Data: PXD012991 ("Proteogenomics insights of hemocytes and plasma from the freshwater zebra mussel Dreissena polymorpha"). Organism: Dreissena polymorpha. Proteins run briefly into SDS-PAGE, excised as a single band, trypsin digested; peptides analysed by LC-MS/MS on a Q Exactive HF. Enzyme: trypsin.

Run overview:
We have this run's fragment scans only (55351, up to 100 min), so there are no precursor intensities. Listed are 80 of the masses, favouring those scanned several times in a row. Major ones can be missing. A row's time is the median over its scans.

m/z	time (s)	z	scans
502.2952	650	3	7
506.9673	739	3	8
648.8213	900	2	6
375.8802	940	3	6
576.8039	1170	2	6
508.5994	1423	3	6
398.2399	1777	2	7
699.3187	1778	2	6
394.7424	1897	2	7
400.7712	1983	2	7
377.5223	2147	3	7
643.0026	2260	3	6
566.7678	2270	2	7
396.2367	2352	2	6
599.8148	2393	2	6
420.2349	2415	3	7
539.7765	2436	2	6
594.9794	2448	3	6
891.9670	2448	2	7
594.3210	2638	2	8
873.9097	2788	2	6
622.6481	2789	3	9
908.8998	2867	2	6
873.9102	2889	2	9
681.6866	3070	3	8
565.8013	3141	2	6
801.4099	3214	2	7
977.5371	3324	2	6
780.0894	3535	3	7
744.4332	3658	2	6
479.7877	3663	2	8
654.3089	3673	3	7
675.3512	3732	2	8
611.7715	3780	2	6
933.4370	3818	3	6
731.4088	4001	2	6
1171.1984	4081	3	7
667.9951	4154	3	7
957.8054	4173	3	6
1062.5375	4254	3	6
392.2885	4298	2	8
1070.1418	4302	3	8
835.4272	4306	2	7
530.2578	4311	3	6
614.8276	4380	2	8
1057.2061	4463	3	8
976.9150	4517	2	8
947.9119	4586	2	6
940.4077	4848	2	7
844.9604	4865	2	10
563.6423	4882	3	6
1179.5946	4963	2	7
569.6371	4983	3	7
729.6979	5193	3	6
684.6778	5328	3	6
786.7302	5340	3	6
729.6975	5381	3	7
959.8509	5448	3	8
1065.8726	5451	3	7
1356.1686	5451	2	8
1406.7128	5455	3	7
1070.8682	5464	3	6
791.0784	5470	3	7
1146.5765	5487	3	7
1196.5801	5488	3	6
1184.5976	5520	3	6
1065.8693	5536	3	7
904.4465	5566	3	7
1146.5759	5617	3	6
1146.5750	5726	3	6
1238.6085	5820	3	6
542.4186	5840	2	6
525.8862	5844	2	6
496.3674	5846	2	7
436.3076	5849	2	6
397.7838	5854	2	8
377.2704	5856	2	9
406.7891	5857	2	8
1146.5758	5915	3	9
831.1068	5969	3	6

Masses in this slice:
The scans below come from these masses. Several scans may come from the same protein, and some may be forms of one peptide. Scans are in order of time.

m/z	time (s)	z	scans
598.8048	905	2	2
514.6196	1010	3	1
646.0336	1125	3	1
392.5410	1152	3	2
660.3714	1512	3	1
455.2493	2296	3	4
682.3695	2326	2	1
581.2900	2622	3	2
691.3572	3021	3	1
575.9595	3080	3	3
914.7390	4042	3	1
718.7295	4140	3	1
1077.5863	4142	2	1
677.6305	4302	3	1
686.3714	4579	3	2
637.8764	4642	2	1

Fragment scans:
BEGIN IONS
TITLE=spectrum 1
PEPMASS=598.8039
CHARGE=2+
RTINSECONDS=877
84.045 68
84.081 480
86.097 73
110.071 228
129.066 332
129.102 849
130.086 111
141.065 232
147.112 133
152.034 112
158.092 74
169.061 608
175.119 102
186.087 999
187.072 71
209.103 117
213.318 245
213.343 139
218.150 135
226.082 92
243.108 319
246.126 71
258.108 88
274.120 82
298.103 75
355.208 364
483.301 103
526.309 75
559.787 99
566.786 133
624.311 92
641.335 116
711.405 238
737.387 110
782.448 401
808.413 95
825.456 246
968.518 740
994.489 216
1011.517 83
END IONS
Peak labels:
ion	m/z
b2	186.087
y1-H2O	129.102
b2-NH3	169.061
imm K-NH3	84.081
y3	355.208
b3	243.108
y7	825.456
imm H	110.071
y9-NH3	994.489
y2	218.150
y1	147.112
int HA	209.103
y5	641.335
y1-NH3	130.086
y6-NH3	737.387
y5-NH3	624.311
b3-NH3	226.082
int GEA	258.108
y9	1011.517
y4	526.309
a2	158.092
imm L/I	86.097
int GE	187.072
imm E-H2O	84.045
Peptide: GQGEALDK(+43.01)HAK
Match probability: 0.85
Protein: Malate dehydrogenase (DPMN_087807, A0A9D4KTC6)

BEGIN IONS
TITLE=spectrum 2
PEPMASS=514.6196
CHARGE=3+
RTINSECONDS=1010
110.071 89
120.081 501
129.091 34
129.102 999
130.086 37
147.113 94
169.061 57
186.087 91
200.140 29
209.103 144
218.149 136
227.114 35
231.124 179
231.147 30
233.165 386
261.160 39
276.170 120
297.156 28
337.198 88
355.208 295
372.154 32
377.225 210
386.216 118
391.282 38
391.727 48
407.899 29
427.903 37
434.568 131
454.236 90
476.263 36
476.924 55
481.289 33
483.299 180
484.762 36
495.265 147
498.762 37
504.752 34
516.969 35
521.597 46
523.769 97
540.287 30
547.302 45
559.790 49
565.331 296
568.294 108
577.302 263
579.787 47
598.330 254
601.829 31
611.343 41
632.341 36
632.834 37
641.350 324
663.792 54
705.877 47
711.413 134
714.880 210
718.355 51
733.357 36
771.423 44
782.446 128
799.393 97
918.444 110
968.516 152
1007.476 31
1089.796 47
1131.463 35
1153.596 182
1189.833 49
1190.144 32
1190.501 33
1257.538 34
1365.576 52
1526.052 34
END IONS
Relative to scan 1, this peptide measures about 345.24 Da heavier. Recurring here: scan 1's y1, y2 and y3.
Peak labels:
ion	m/z
y1-H2O	129.102
imm F	120.081
a2	233.165
y12^2	641.350
y3	355.208
y11^2	577.302
y5	598.330
y13^2	714.880
y11	1153.596
y4	483.299
y9	968.516
int HA	209.103
y2	218.149
y6	711.413
y7	782.446
int FK	276.170
y11-H2O^2	568.294
y1	147.113
int GQ	186.087
imm H	110.071
y3-H2O	337.198
y13^3	476.924
y7^2	391.727
y13-H2O^2	705.877
parent^2	771.423
b2	261.160
y1-NH3	130.086
y12^3	427.903
y12-NH3^2	632.834
y9^2	484.762
y12-H2O^2	632.341
int GQGE	372.154
y2-H2O	200.140
Peptide: IFKGQGEALDKHAK
Match probability: 0.99
Protein: Malate dehydrogenase (DPMN_087807, A0A9D4KTC6)

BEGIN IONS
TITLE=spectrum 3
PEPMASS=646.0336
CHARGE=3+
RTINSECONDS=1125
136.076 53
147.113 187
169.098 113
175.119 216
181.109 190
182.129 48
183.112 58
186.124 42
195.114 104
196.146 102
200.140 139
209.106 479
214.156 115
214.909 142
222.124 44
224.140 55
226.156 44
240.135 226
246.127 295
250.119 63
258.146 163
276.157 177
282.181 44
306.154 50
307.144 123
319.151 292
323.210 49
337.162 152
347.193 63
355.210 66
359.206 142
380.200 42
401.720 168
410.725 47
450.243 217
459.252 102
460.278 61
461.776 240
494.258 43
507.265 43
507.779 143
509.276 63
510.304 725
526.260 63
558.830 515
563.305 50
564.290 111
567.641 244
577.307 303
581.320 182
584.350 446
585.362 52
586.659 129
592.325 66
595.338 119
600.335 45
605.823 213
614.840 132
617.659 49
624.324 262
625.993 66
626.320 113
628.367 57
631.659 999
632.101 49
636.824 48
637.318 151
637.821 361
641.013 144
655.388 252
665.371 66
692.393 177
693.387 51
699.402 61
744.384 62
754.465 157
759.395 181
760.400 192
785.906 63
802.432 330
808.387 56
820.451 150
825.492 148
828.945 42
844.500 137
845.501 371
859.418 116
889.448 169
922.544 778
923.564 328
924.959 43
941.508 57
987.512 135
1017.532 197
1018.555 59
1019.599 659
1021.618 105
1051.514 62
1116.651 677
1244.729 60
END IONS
Peak labels:
ion	m/z
y9	922.544
y10^2	510.304
y11	1116.651
y10	1019.599
y11^2	558.830
b2	209.106
y5	584.350
b8-H2O	802.432
b3-H2O	319.151
y6	655.388
y9^2	461.776
b4	450.243
y1	175.119
a2	181.109
b7	692.393
b8-H2O^2	401.720
y7	754.465
b3	337.162
b8	820.451
y8	825.492
b10^2	507.779
y3	359.206
int PA	169.098
b6	564.290
int PP	195.114
b9^2	459.252
y12	1244.729
int PKP	323.210
b8^2	410.725
int PK	226.156
b5	507.265
int GK	186.124
Peptide: HAQIGGKQPPPAVAPKPSR
Match probability: 0.99
Protein: LIM zinc-binding domain-containing protein (DPMN_008445, A0A9D4MW54)

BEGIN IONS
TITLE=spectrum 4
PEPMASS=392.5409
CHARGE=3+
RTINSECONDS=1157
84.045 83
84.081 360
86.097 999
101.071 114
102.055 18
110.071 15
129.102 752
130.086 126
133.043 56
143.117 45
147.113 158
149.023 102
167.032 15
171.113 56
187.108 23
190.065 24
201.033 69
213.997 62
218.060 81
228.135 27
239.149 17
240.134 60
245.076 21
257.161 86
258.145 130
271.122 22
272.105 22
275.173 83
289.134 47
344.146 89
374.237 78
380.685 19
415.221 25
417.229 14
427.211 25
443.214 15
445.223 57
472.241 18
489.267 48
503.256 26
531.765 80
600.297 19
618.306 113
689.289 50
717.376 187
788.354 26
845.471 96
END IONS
Peak labels:
ion	m/z
imm L/I	86.097
y1-H2O	129.102
imm K-NH3	84.081
y6	717.376
y1	147.113
y2-NH3	258.145
y1-NH3	130.086
imm Q	101.071
y5	618.306
y7	845.471
int VED	344.146
y2-H2O	257.161
y2	275.173
imm E-H2O	84.045
int GC(+57.02)	218.060
y9^2	531.765
y3	374.237
int GC(+57.02)KV	445.223
imm C(cam)	133.043
b2	171.113
y4	489.267
int C(+57.02)K	289.134
a2	143.117
int VQ	228.135
y8^2	503.256
int GC(+57.02)-CO	190.065
int ED	245.076
y5-H2O	600.297
imm E	102.055
y4-NH3	472.241
int VEDV	443.214
Peptide: LGC(+57.02)KVEDVQK
Match probability: 0.99
Protein: Malate dehydrogenase (DPMN_087807, A0A9D4KTC6)

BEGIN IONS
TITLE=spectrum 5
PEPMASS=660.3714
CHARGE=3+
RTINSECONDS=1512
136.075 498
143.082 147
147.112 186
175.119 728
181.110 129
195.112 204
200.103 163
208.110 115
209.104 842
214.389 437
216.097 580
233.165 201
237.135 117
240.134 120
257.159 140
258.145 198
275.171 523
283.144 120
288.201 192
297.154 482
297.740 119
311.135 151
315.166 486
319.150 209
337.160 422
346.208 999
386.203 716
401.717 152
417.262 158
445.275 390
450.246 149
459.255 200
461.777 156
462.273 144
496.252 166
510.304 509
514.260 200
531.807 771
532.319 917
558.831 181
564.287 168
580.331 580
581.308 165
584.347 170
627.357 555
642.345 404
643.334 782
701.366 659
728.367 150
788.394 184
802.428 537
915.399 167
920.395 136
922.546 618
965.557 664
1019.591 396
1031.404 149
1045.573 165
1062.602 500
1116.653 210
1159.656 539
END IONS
Compared with scan 3, the neutral mass is about 43.01 Da heavier. Shared peaks include scan 3's b2, b3, b4, b6, b9^2 and y1. Shifted by that mass, divided by the ion's charge: scan 3's y5 to 627.357, y9 to 965.557, y10 to 1062.602, y10^2 to 531.807, y11 to 1159.656.
Peak labels:
ion	m/z
b2	209.104
y10^2	531.807
y1	175.119
y9	965.557
y11^2	580.331
y5	627.357
y11	1159.656
b8-H2O	802.428
y10	1062.602
b3	337.160
b3-H2O	319.150
b9^2	459.255
b6	564.287
y10-NH3	1045.573
b8-H2O^2	401.717
b4	450.246
int PPPAV	462.273
a2	181.110
Peptide: HAQIGGKQPPPAVAPK(+43.01)PSR
Match probability: 0.60
Protein: LIM zinc-binding domain-containing protein (DPMN_008445, A0A9D4MW54), if the peptide is right

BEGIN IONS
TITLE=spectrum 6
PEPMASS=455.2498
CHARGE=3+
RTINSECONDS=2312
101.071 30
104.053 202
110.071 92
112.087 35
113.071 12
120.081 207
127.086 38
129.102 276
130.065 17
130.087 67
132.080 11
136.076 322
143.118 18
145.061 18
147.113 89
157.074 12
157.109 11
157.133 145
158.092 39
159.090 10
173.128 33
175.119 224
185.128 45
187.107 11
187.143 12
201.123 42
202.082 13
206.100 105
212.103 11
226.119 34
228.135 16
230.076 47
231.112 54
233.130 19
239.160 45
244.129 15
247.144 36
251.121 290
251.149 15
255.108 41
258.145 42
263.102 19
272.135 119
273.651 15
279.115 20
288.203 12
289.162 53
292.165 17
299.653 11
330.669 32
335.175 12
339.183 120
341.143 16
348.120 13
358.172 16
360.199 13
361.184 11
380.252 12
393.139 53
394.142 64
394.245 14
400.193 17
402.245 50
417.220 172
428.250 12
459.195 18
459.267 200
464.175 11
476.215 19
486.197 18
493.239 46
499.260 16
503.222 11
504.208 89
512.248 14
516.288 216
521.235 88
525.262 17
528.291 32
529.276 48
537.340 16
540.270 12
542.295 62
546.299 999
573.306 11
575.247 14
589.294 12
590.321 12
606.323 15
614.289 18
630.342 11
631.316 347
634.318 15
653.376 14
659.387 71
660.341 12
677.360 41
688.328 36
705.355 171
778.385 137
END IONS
Peak labels:
ion	m/z
y5	546.299
imm Y	136.076
y1	175.119
y4	459.267
b6	705.355
a2	157.133
y2-NH3	272.135
int KDNY	521.235
y6	659.387
b5	542.295
int DNY	393.139
y2	289.162
y3	402.245
y5-NH3	529.276
int DN	230.076
b2	185.128
int ISG	258.145
int IS	201.123
a6	677.360
y1-NH3	158.092
b6-NH3	688.328
imm R-NH3	112.087
int IS-CO	173.128
y5-H2O	528.291
int SG	145.061
b5-NH3	525.262
int KDN	358.172
int LN	228.135
y5^2	273.651
int KD	244.129
int DN-CO	202.082
b4	428.250
y1-H2O	157.109
Peptide: AIKDNYISGLNR
Match probability: 0.99
Protein: LIM zinc-binding domain-containing protein (DPMN_008445, A0A9D4MW54)

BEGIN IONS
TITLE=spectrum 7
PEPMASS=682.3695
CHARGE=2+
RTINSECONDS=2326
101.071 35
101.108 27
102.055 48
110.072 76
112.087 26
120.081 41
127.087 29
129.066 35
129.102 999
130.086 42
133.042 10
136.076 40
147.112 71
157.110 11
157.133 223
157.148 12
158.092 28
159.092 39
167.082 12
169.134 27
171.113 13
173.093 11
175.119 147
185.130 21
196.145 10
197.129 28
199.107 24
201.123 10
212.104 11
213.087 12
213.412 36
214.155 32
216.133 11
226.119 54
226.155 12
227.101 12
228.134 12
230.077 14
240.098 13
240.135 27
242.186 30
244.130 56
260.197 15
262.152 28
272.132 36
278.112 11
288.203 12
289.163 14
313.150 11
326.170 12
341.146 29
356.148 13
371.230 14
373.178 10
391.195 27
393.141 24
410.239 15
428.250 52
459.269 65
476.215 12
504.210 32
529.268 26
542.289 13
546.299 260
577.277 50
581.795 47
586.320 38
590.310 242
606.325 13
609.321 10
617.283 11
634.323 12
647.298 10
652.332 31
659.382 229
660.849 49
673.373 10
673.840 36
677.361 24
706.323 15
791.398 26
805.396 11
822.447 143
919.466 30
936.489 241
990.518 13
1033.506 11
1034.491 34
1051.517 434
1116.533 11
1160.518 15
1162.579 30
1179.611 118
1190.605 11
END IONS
Same neutral mass as scan 6, in a different charge state and at about the same time. Shared peaks include scan 6's b2, b4, b5, y1, y2, y4, y5 and y6.
Peak labels:
ion	m/z
y9	1051.517
y5	546.299
y10^2	590.310
y8	936.489
y6	659.382
a2	157.133
y1	175.119
y7	822.447
y10	1179.611
y4	459.269
int KD	244.130
b4	428.250
y10-NH3^2	581.795
imm Y	136.076
y2-NH3	272.132
y9-NH3	1034.491
y8-NH3	919.466
y10-NH3	1162.579
int IK	242.186
y1-NH3	158.092
imm K	101.108
int NYI	391.195
imm R-NH3	112.087
y5-NH3	529.268
int DNY	393.141
b2	185.130
b4-H2O	410.239
int ISGL	371.230
int DN	230.077
y2	289.163
int GL	171.113
b5	542.289
int LN	228.134
int NY	278.112
int KD-CO	216.133
y1-H2O	157.110
y9-H2O	1033.506
int IS	201.123
Peptide: AIKDNYISGLNR
Match probability: 0.99
Protein: LIM zinc-binding domain-containing protein (DPMN_008445, A0A9D4MW54)

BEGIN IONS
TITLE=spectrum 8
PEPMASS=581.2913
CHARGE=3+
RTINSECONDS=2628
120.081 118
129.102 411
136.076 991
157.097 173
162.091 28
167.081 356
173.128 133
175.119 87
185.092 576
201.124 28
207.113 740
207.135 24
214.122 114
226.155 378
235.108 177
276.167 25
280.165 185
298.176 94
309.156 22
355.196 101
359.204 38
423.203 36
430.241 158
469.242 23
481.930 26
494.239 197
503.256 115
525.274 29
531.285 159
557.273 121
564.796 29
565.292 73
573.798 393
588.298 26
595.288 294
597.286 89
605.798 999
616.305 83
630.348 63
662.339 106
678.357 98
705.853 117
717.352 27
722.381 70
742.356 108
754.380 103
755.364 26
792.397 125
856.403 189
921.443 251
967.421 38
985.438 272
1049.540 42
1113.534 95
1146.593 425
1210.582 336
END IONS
Peak labels:
ion	m/z
y10^2	605.798
imm Y	136.076
a2	207.113
int PS	185.092
y10-CH4SO	1146.593
y10-CH4SO^2	573.798
int PK	226.155
int PS-H2O	167.081
y10	1210.582
y5	595.288
y8	985.438
y8-CH4SO	921.443
y4	494.239
y7	856.403
int PSI-H2O	280.165
b2	235.108
int PS-CO	157.097
y5-CH4SO	531.285
y4-CH4SO	430.241
int SI-CO	173.128
y7-CH4SO	792.397
y9^2	557.273
imm F	120.081
y12^2	705.853
y13^3	503.256
y6	742.356
y11^2	662.339
y13^2	754.380
int PKE	355.196
y6-CH4SO	678.357
y9	1113.534
int PSI	298.176
y10-NH3^2	597.286
y1	175.119
b11-NH3^2	616.305
b10-H2O^2	565.292
y13-CH4SO^2	722.381
y9-CH4SO	1049.540
y3-CH4SO	359.204
y8-H2O	967.421
y3	423.203
y9-CH4SO^2	525.274
int SI	201.124
int PKENFT	717.352
y2	276.167
int PKEN	469.242
Peptide: YAPSIPKENFTAM(+15.99)TR
Match probability: 0.99
Protein: Malate dehydrogenase (DPMN_087807, A0A9D4KTC6)

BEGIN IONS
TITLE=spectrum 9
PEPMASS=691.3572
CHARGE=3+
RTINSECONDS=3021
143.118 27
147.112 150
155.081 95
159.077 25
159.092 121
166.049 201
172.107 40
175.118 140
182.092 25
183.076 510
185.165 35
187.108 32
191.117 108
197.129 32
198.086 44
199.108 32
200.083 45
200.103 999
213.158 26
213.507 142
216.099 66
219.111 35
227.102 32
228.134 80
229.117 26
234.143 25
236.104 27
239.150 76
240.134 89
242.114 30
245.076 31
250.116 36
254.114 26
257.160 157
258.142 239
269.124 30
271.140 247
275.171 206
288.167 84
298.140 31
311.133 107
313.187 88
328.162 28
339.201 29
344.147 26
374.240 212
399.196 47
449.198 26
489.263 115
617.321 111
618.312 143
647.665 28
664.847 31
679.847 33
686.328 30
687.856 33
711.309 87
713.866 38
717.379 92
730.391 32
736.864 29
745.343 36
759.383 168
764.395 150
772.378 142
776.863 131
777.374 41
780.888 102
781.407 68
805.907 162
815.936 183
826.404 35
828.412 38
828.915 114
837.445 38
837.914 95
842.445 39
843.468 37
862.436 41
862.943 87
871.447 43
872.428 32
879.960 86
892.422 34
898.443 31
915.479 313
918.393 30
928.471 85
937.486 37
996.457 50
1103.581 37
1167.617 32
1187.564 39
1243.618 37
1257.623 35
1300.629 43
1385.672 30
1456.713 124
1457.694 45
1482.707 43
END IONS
Against scan 4, this peptide measures about 896.45 Da heavier. The peaks in common include scan 4's y1, y2, y3, y4, y5 and y6.
Peak labels:
ion	m/z
b2	200.103
b2-NH3	183.076
b3	271.140
y2-NH3	258.142
y3	374.240
y2	275.171
y2-H2O	257.160
y1	147.112
y5	618.312
y13-NH3^2	772.378
y4	489.263
y14-NH3^2	828.915
y13^2	780.888
y6	717.379
int AQI	313.187
y16-NH3^2	928.471
int VQ	228.134
b4	399.196
y7-NH3	871.447
a2	172.107
y14^2	837.445
y11^2	687.856
int ED	245.076
y12-NH3^2	736.864
int QAQ	328.162
b3-NH3	254.114
int VED	344.147
int VE	229.117
b2-H2O	182.092
Peptide: AQAQIADRLGC(+57.02)K(+43.01)VEDVQK
Match probability: 0.90
Protein: Malate dehydrogenase (DPMN_087807, A0A9D4KTC6)

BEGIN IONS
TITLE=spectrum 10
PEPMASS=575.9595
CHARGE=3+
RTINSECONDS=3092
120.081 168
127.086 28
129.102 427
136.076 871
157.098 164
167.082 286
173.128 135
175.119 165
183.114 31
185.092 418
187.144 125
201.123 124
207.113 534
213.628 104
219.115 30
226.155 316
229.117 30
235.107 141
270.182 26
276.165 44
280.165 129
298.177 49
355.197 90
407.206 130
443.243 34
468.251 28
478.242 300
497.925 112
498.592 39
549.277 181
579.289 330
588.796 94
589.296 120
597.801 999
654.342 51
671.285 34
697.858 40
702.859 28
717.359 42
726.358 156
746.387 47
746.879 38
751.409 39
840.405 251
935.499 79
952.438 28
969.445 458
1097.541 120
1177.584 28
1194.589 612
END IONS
Relative to scan 8, the neutral mass is about 16.00 Da lighter. Shared peaks include that scan's b2, y1 and y2. Moved by the same mass: scan 8's y3 to 407.206, y4 to 478.242, y5 to 579.289, y6 to 726.358, y7 to 840.405.
Peak labels:
ion	m/z
y10^2	597.801
imm Y	136.076
y10	1194.589
a2	207.113
y8	969.445
int PS	185.092
y5	579.289
int PK	226.155
y4	478.242
int PS-H2O	167.082
y7	840.405
y9^2	549.277
imm F	120.081
y1	175.119
int PS-CO	157.098
y6	726.358
b2	235.107
int SI-CO	173.128
y3	407.206
int PSI-H2O	280.165
int SI	201.123
y9	1097.541
y10-NH3^2	589.296
y13^3	497.925
y10-H2O^2	588.796
int PKE	355.197
y11^2	654.342
int PSI	298.177
y13^2	746.387
y2	276.165
int PKENFT	717.359
y12^2	697.858
int SI-H2O	183.114
Peptide: YAPSIPKENFTAMTR
Match probability: 0.99
Protein: Malate dehydrogenase (DPMN_087807, A0A9D4KTC6)

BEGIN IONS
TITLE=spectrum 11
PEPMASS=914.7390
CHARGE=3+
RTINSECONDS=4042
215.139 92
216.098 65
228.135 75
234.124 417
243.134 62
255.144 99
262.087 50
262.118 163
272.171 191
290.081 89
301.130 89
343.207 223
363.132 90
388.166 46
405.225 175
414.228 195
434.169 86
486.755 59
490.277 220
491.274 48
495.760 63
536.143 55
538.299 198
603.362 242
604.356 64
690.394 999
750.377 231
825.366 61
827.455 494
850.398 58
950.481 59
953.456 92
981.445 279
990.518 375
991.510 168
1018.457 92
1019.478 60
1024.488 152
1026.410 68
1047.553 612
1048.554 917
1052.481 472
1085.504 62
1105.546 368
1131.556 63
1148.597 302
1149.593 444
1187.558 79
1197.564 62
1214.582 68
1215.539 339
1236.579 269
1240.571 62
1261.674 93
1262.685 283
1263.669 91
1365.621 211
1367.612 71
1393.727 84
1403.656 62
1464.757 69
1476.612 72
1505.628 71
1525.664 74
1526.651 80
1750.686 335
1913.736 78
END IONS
Peak labels:
ion	m/z
y6	690.394
y7	827.455
b9	1052.481
a2	234.124
y8	990.518
y9	1105.546
b10	1215.539
b14	1750.686
b8	981.445
y10	1236.579
y5	603.362
y3	343.207
y4	490.277
y11	1365.621
y7^2	414.228
y2	272.171
y7-H2O^2	405.225
b2	262.118
a9	1024.488
y2-NH3	255.144
int YH	301.130
int C(+57.02)E	290.081
b15	1913.736
int GVA	228.135
y12	1525.664
y8^2	495.760
b6	825.366
y8-H2O^2	486.755
int C(+57.02)E-CO	262.087
Peptide: NFYERDGVAYC(+57.02)EMDYHSLFAPR as its M+2 isotope
Match probability: 0.99
Protein: LIM zinc-binding domain-containing protein (DPMN_008445, A0A9D4MW54)

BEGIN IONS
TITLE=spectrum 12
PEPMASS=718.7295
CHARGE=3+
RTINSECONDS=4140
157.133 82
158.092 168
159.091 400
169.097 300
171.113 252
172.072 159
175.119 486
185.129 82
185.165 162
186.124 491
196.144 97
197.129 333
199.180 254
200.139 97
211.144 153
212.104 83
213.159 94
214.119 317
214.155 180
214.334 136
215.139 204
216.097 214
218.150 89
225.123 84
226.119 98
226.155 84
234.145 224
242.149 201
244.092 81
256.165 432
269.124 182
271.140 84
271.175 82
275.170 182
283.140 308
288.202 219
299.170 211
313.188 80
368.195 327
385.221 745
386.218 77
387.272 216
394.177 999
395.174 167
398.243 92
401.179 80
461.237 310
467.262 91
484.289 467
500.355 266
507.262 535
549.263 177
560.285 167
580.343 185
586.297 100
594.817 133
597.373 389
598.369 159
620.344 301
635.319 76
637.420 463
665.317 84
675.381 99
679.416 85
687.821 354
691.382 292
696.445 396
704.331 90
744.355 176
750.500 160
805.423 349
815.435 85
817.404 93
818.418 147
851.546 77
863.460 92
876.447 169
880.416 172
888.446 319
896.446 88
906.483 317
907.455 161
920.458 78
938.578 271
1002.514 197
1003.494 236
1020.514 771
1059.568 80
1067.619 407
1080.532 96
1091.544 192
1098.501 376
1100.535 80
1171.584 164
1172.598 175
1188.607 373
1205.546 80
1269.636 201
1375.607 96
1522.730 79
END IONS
Peak labels:
ion	m/z
y3	394.177
y9	1020.514
b3	385.221
y4	507.262
a2	186.124
b4	484.289
int VVG	256.165
b6	696.445
b5	597.373
y11	1188.607
y7	805.423
b3-NH3	368.195
b2	214.119
y8	906.483
int NPA	283.140
y5	620.344
int PA	169.097
y6	691.382
y9-NH3	1003.494
y2	234.145
int NT	216.097
int NAL	299.170
y9-H2O	1002.514
y10	1091.544
b5-NH3	580.343
int GNP	269.124
y11-NH3	1171.584
int VI-CO	185.165
int GN	172.072
y11-NH3^2	586.297
b13^2	675.381
int VI	213.159
b4-NH3	467.262
b6-NH3	679.416
int VGN	271.140
int NP	212.104
int AL-CO	157.133
int AL	185.129
int VK(+43.01)	271.175
int ANTN	401.179
Peptide: NVK(+43.01)VIVVGNPANTNALIC(+57.02)SK
Match probability: 0.90
Protein: Malate dehydrogenase (DPMN_087807, A0A9D4KTC6)

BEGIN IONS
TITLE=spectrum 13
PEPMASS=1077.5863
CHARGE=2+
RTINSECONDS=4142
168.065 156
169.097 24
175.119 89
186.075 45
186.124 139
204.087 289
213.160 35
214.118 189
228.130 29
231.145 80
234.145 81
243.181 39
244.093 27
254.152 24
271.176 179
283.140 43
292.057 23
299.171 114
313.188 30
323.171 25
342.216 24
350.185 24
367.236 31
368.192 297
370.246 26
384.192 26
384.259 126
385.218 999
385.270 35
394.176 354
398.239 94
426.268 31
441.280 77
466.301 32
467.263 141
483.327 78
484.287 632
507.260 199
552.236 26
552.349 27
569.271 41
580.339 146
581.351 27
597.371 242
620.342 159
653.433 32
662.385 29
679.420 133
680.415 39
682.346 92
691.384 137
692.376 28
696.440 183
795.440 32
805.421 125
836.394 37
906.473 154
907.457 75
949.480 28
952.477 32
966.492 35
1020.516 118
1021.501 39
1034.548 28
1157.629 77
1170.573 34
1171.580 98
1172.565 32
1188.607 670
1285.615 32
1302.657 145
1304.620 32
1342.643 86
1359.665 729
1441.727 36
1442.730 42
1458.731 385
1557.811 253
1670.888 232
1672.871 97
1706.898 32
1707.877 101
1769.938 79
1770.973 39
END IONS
The same neutral mass as scan 12, in a different charge state and at about the same time. Recurring here: scan 12's y3, y4, y5, y6, y7, y8, y9 and y11.
Peak labels:
ion	m/z
b3	385.218
y13	1359.665
y11	1188.607
b4	484.287
y14	1458.731
y3	394.176
b3-NH3	368.192
y15	1557.811
b5	597.371
y16	1670.888
y4	507.260
b2	214.118
b6	696.440
int VK(+43.01)	271.176
y5	620.342
y8	906.473
b5-NH3	580.339
y12	1302.657
b4-NH3	467.263
a2	186.124
y6	691.384
b6-NH3	679.420
int K(+43.01)VI	384.259
y7	805.421
y9	1020.516
int NAL	299.171
y11-NH3	1171.580
y13-NH3	1342.643
y2	234.145
y17	1769.938
int VK(+43.01)VI	483.327
int NPA	283.140
y14-NH3 iso1	1442.730
int PANTNA	569.271
int VK(+43.01)-CO	243.181
y14-NH3	1441.727
int VI	213.160
y12-NH3	1285.615
int VK(+43.01)V	370.246
int PA	169.097
Peptide: NVK(+43.01)VIVVGNPANTNALIC(+57.02)SK
Match probability: 0.90
Protein: Malate dehydrogenase (DPMN_087807, A0A9D4KTC6)

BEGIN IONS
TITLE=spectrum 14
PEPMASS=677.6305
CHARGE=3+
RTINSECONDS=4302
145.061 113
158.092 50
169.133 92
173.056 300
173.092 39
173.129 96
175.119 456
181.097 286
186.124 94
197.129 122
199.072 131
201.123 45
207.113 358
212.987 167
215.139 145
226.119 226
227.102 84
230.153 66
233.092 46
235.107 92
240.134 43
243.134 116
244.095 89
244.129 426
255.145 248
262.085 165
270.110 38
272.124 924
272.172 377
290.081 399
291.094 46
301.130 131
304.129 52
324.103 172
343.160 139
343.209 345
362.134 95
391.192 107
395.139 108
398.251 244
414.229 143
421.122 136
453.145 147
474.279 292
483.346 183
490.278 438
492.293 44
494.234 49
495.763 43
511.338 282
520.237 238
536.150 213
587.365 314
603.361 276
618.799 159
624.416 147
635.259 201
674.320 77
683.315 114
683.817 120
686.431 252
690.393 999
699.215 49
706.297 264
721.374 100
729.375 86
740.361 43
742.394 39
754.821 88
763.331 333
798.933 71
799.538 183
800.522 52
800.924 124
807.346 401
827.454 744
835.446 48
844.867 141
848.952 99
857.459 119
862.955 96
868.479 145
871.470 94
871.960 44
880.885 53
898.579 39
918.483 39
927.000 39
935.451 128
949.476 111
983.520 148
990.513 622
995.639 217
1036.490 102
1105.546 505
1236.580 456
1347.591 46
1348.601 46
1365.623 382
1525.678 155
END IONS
Peak labels:
ion	m/z
y6	690.393
b3	272.124
y7	827.454
y8	990.513
y9	1105.546
y1	175.119
y10	1236.580
y4	490.278
a3	244.129
int C(+57.02)E	290.081
y11	1365.623
y2	272.172
int AY-CO	207.113
y3	343.209
y12^2	763.331
b2	173.056
y5	603.361
y2-NH3	255.145
int C(+57.02)EMD	536.150
int YC(+57.02)	324.103
int C(+57.02)E-CO	262.085
y10^2	618.799
int YC(+57.02)E	453.145
y7^2	414.229
y13^2	844.867
b4	343.160
int C(+57.02)EM	421.122
int YH	301.130
y11^2 iso1	683.817
y11^2	683.315
a2	145.061
int AYC(+57.02)	395.139
int SL-CO	173.129
int AY	235.107
y12-NH3^2	754.821
y11-H2O^2	674.320
y1-NH3	158.092
y11-NH3	1348.601
int SL	201.123
y8^2	495.763
Peptide: DGVAYC(+57.02)EMDYHSLFAPR
Match probability: 0.99
Protein: LIM zinc-binding domain-containing protein (DPMN_008445, A0A9D4MW54)

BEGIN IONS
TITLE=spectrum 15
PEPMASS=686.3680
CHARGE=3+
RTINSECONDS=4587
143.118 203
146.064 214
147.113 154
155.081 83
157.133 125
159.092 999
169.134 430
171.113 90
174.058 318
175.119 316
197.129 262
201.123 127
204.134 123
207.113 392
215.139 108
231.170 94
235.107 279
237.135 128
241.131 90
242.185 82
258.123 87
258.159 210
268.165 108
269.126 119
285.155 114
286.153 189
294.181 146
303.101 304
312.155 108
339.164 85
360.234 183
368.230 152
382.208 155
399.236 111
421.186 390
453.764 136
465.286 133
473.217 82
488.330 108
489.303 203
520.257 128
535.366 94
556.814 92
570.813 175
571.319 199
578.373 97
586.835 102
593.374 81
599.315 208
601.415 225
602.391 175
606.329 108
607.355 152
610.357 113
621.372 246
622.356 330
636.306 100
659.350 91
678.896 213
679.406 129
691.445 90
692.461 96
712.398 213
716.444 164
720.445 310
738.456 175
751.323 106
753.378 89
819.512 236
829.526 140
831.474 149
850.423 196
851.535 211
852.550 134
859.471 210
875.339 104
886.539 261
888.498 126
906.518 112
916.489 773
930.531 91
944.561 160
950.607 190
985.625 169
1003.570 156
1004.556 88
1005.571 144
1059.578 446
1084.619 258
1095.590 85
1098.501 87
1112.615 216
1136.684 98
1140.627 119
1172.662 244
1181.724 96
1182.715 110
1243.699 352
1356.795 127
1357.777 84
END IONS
Peak labels:
ion	m/z
y9	886.539
y5	489.303
a2	143.118
y6	602.391
y1	147.113
y2	204.134
y12	1181.724
b2	171.113
b5	473.217
Peptide: GLC(+57.02)AAC(+57.02)NQPVVGQVITALGK as its M+1 isotope
Match probability: 0.85
Protein: LIM zinc-binding domain-containing protein (DPMN_008445, A0A9D4MW54)

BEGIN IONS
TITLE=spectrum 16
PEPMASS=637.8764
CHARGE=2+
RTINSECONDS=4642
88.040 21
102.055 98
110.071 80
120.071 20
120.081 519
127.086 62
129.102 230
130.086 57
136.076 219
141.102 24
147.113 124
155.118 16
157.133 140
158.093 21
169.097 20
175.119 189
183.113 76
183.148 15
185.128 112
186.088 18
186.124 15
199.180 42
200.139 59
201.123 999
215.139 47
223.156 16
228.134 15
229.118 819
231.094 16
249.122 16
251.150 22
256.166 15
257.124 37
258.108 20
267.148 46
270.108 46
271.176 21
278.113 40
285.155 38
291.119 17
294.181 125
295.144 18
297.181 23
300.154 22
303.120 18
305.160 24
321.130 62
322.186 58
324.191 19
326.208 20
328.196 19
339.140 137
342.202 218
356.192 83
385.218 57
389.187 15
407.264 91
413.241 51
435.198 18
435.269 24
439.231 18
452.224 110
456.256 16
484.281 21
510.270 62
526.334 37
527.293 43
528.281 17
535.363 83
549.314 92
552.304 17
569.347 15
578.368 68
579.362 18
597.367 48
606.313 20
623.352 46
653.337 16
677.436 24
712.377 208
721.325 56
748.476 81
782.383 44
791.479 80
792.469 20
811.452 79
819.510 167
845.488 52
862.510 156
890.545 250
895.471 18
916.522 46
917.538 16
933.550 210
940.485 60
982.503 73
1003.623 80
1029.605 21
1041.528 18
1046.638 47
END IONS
Peak labels:
ion	m/z
a2	201.123
b2	229.118
imm F	120.081
y1-H2O	129.102
b3	342.202
y8	933.550
y7	862.510
int LA-CO	157.133
y2	294.181
y1	147.113
int LA	185.128
y3	407.264
int AANV	356.192
y6	791.479
y4	578.368
y1-NH3	130.086
int NVK(+43.01)	385.218
y7-NH3	845.488
b4	413.241
y9	1046.638
y8-NH3	916.522
int ANV	285.155
int AAN	257.124
y5	677.436
int VK(+43.01)	271.176
int AN-CO	158.093
y9-NH3	1029.605
a1	88.040
b5	484.281
b3-H2O	324.191
int AN	186.088
int ANVK(+43.01)	456.256
int LAA	256.166
Peptide: DLLAANVK(+43.01)IFK
Match probability: 0.90
Protein: Malate dehydrogenase (DPMN_087807, A0A9D4KTC6)

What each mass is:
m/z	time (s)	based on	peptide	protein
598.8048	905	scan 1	GQGEALDK(+43.01)HAK	Malate dehydrogenase (A0A9D4KTC6)
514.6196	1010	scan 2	IFKGQGEALDKHAK	Malate dehydrogenase (A0A9D4KTC6)
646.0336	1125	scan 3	HAQIGGKQPPPAVAPKPSR	LIM zinc-binding domain-containing protein (A0A9D4MW54)
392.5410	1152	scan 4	LGC(+57.02)KVEDVQK	Malate dehydrogenase (A0A9D4KTC6)
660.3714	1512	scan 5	HAQIGGKQPPPAVAPK(+43.01)PSR (uncertain)	LIM zinc-binding domain-containing protein (A0A9D4MW54), if the peptide is right
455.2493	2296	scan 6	AIKDNYISGLNR	LIM zinc-binding domain-containing protein (A0A9D4MW54)
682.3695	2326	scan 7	AIKDNYISGLNR	LIM zinc-binding domain-containing protein (A0A9D4MW54)
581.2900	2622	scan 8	YAPSIPKENFTAM(+15.99)TR	Malate dehydrogenase (A0A9D4KTC6)
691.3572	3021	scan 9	AQAQIADRLGC(+57.02)K(+43.01)VEDVQK	Malate dehydrogenase (A0A9D4KTC6)
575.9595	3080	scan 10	YAPSIPKENFTAMTR	Malate dehydrogenase (A0A9D4KTC6)
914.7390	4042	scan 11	NFYERDGVAYC(+57.02)EMDYHSLFAPR as its M+2 isotope	LIM zinc-binding domain-containing protein (A0A9D4MW54)
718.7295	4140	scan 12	NVK(+43.01)VIVVGNPANTNALIC(+57.02)SK	Malate dehydrogenase (A0A9D4KTC6)
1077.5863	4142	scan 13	NVK(+43.01)VIVVGNPANTNALIC(+57.02)SK	Malate dehydrogenase (A0A9D4KTC6)
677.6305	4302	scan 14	DGVAYC(+57.02)EMDYHSLFAPR	LIM zinc-binding domain-containing protein (A0A9D4MW54)
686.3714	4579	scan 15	GLC(+57.02)AAC(+57.02)NQPVVGQVITALGK as its M+1 isotope	LIM zinc-binding domain-containing protein (A0A9D4MW54)
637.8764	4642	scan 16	DLLAANVK(+43.01)IFK	Malate dehydrogenase (A0A9D4KTC6)

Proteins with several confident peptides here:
- Scans 1, 2, 4, 8, 9, 10, 12, 13 and 16: 7 peptides of Malate dehydrogenase (DPMN_087807, A0A9D4KTC6). These scans cover residues 100-121, 123-157 and 163-180 of its 333 residues.
- Scans 3, 6, 7, 11, 14 and 15: 5 peptides of LIM zinc-binding domain-containing protein (DPMN_008445, A0A9D4MW54). These scans cover residues 229-247, 408-427, 447-468 and 534-545 of its 643 residues. Scan 5 may belong here too.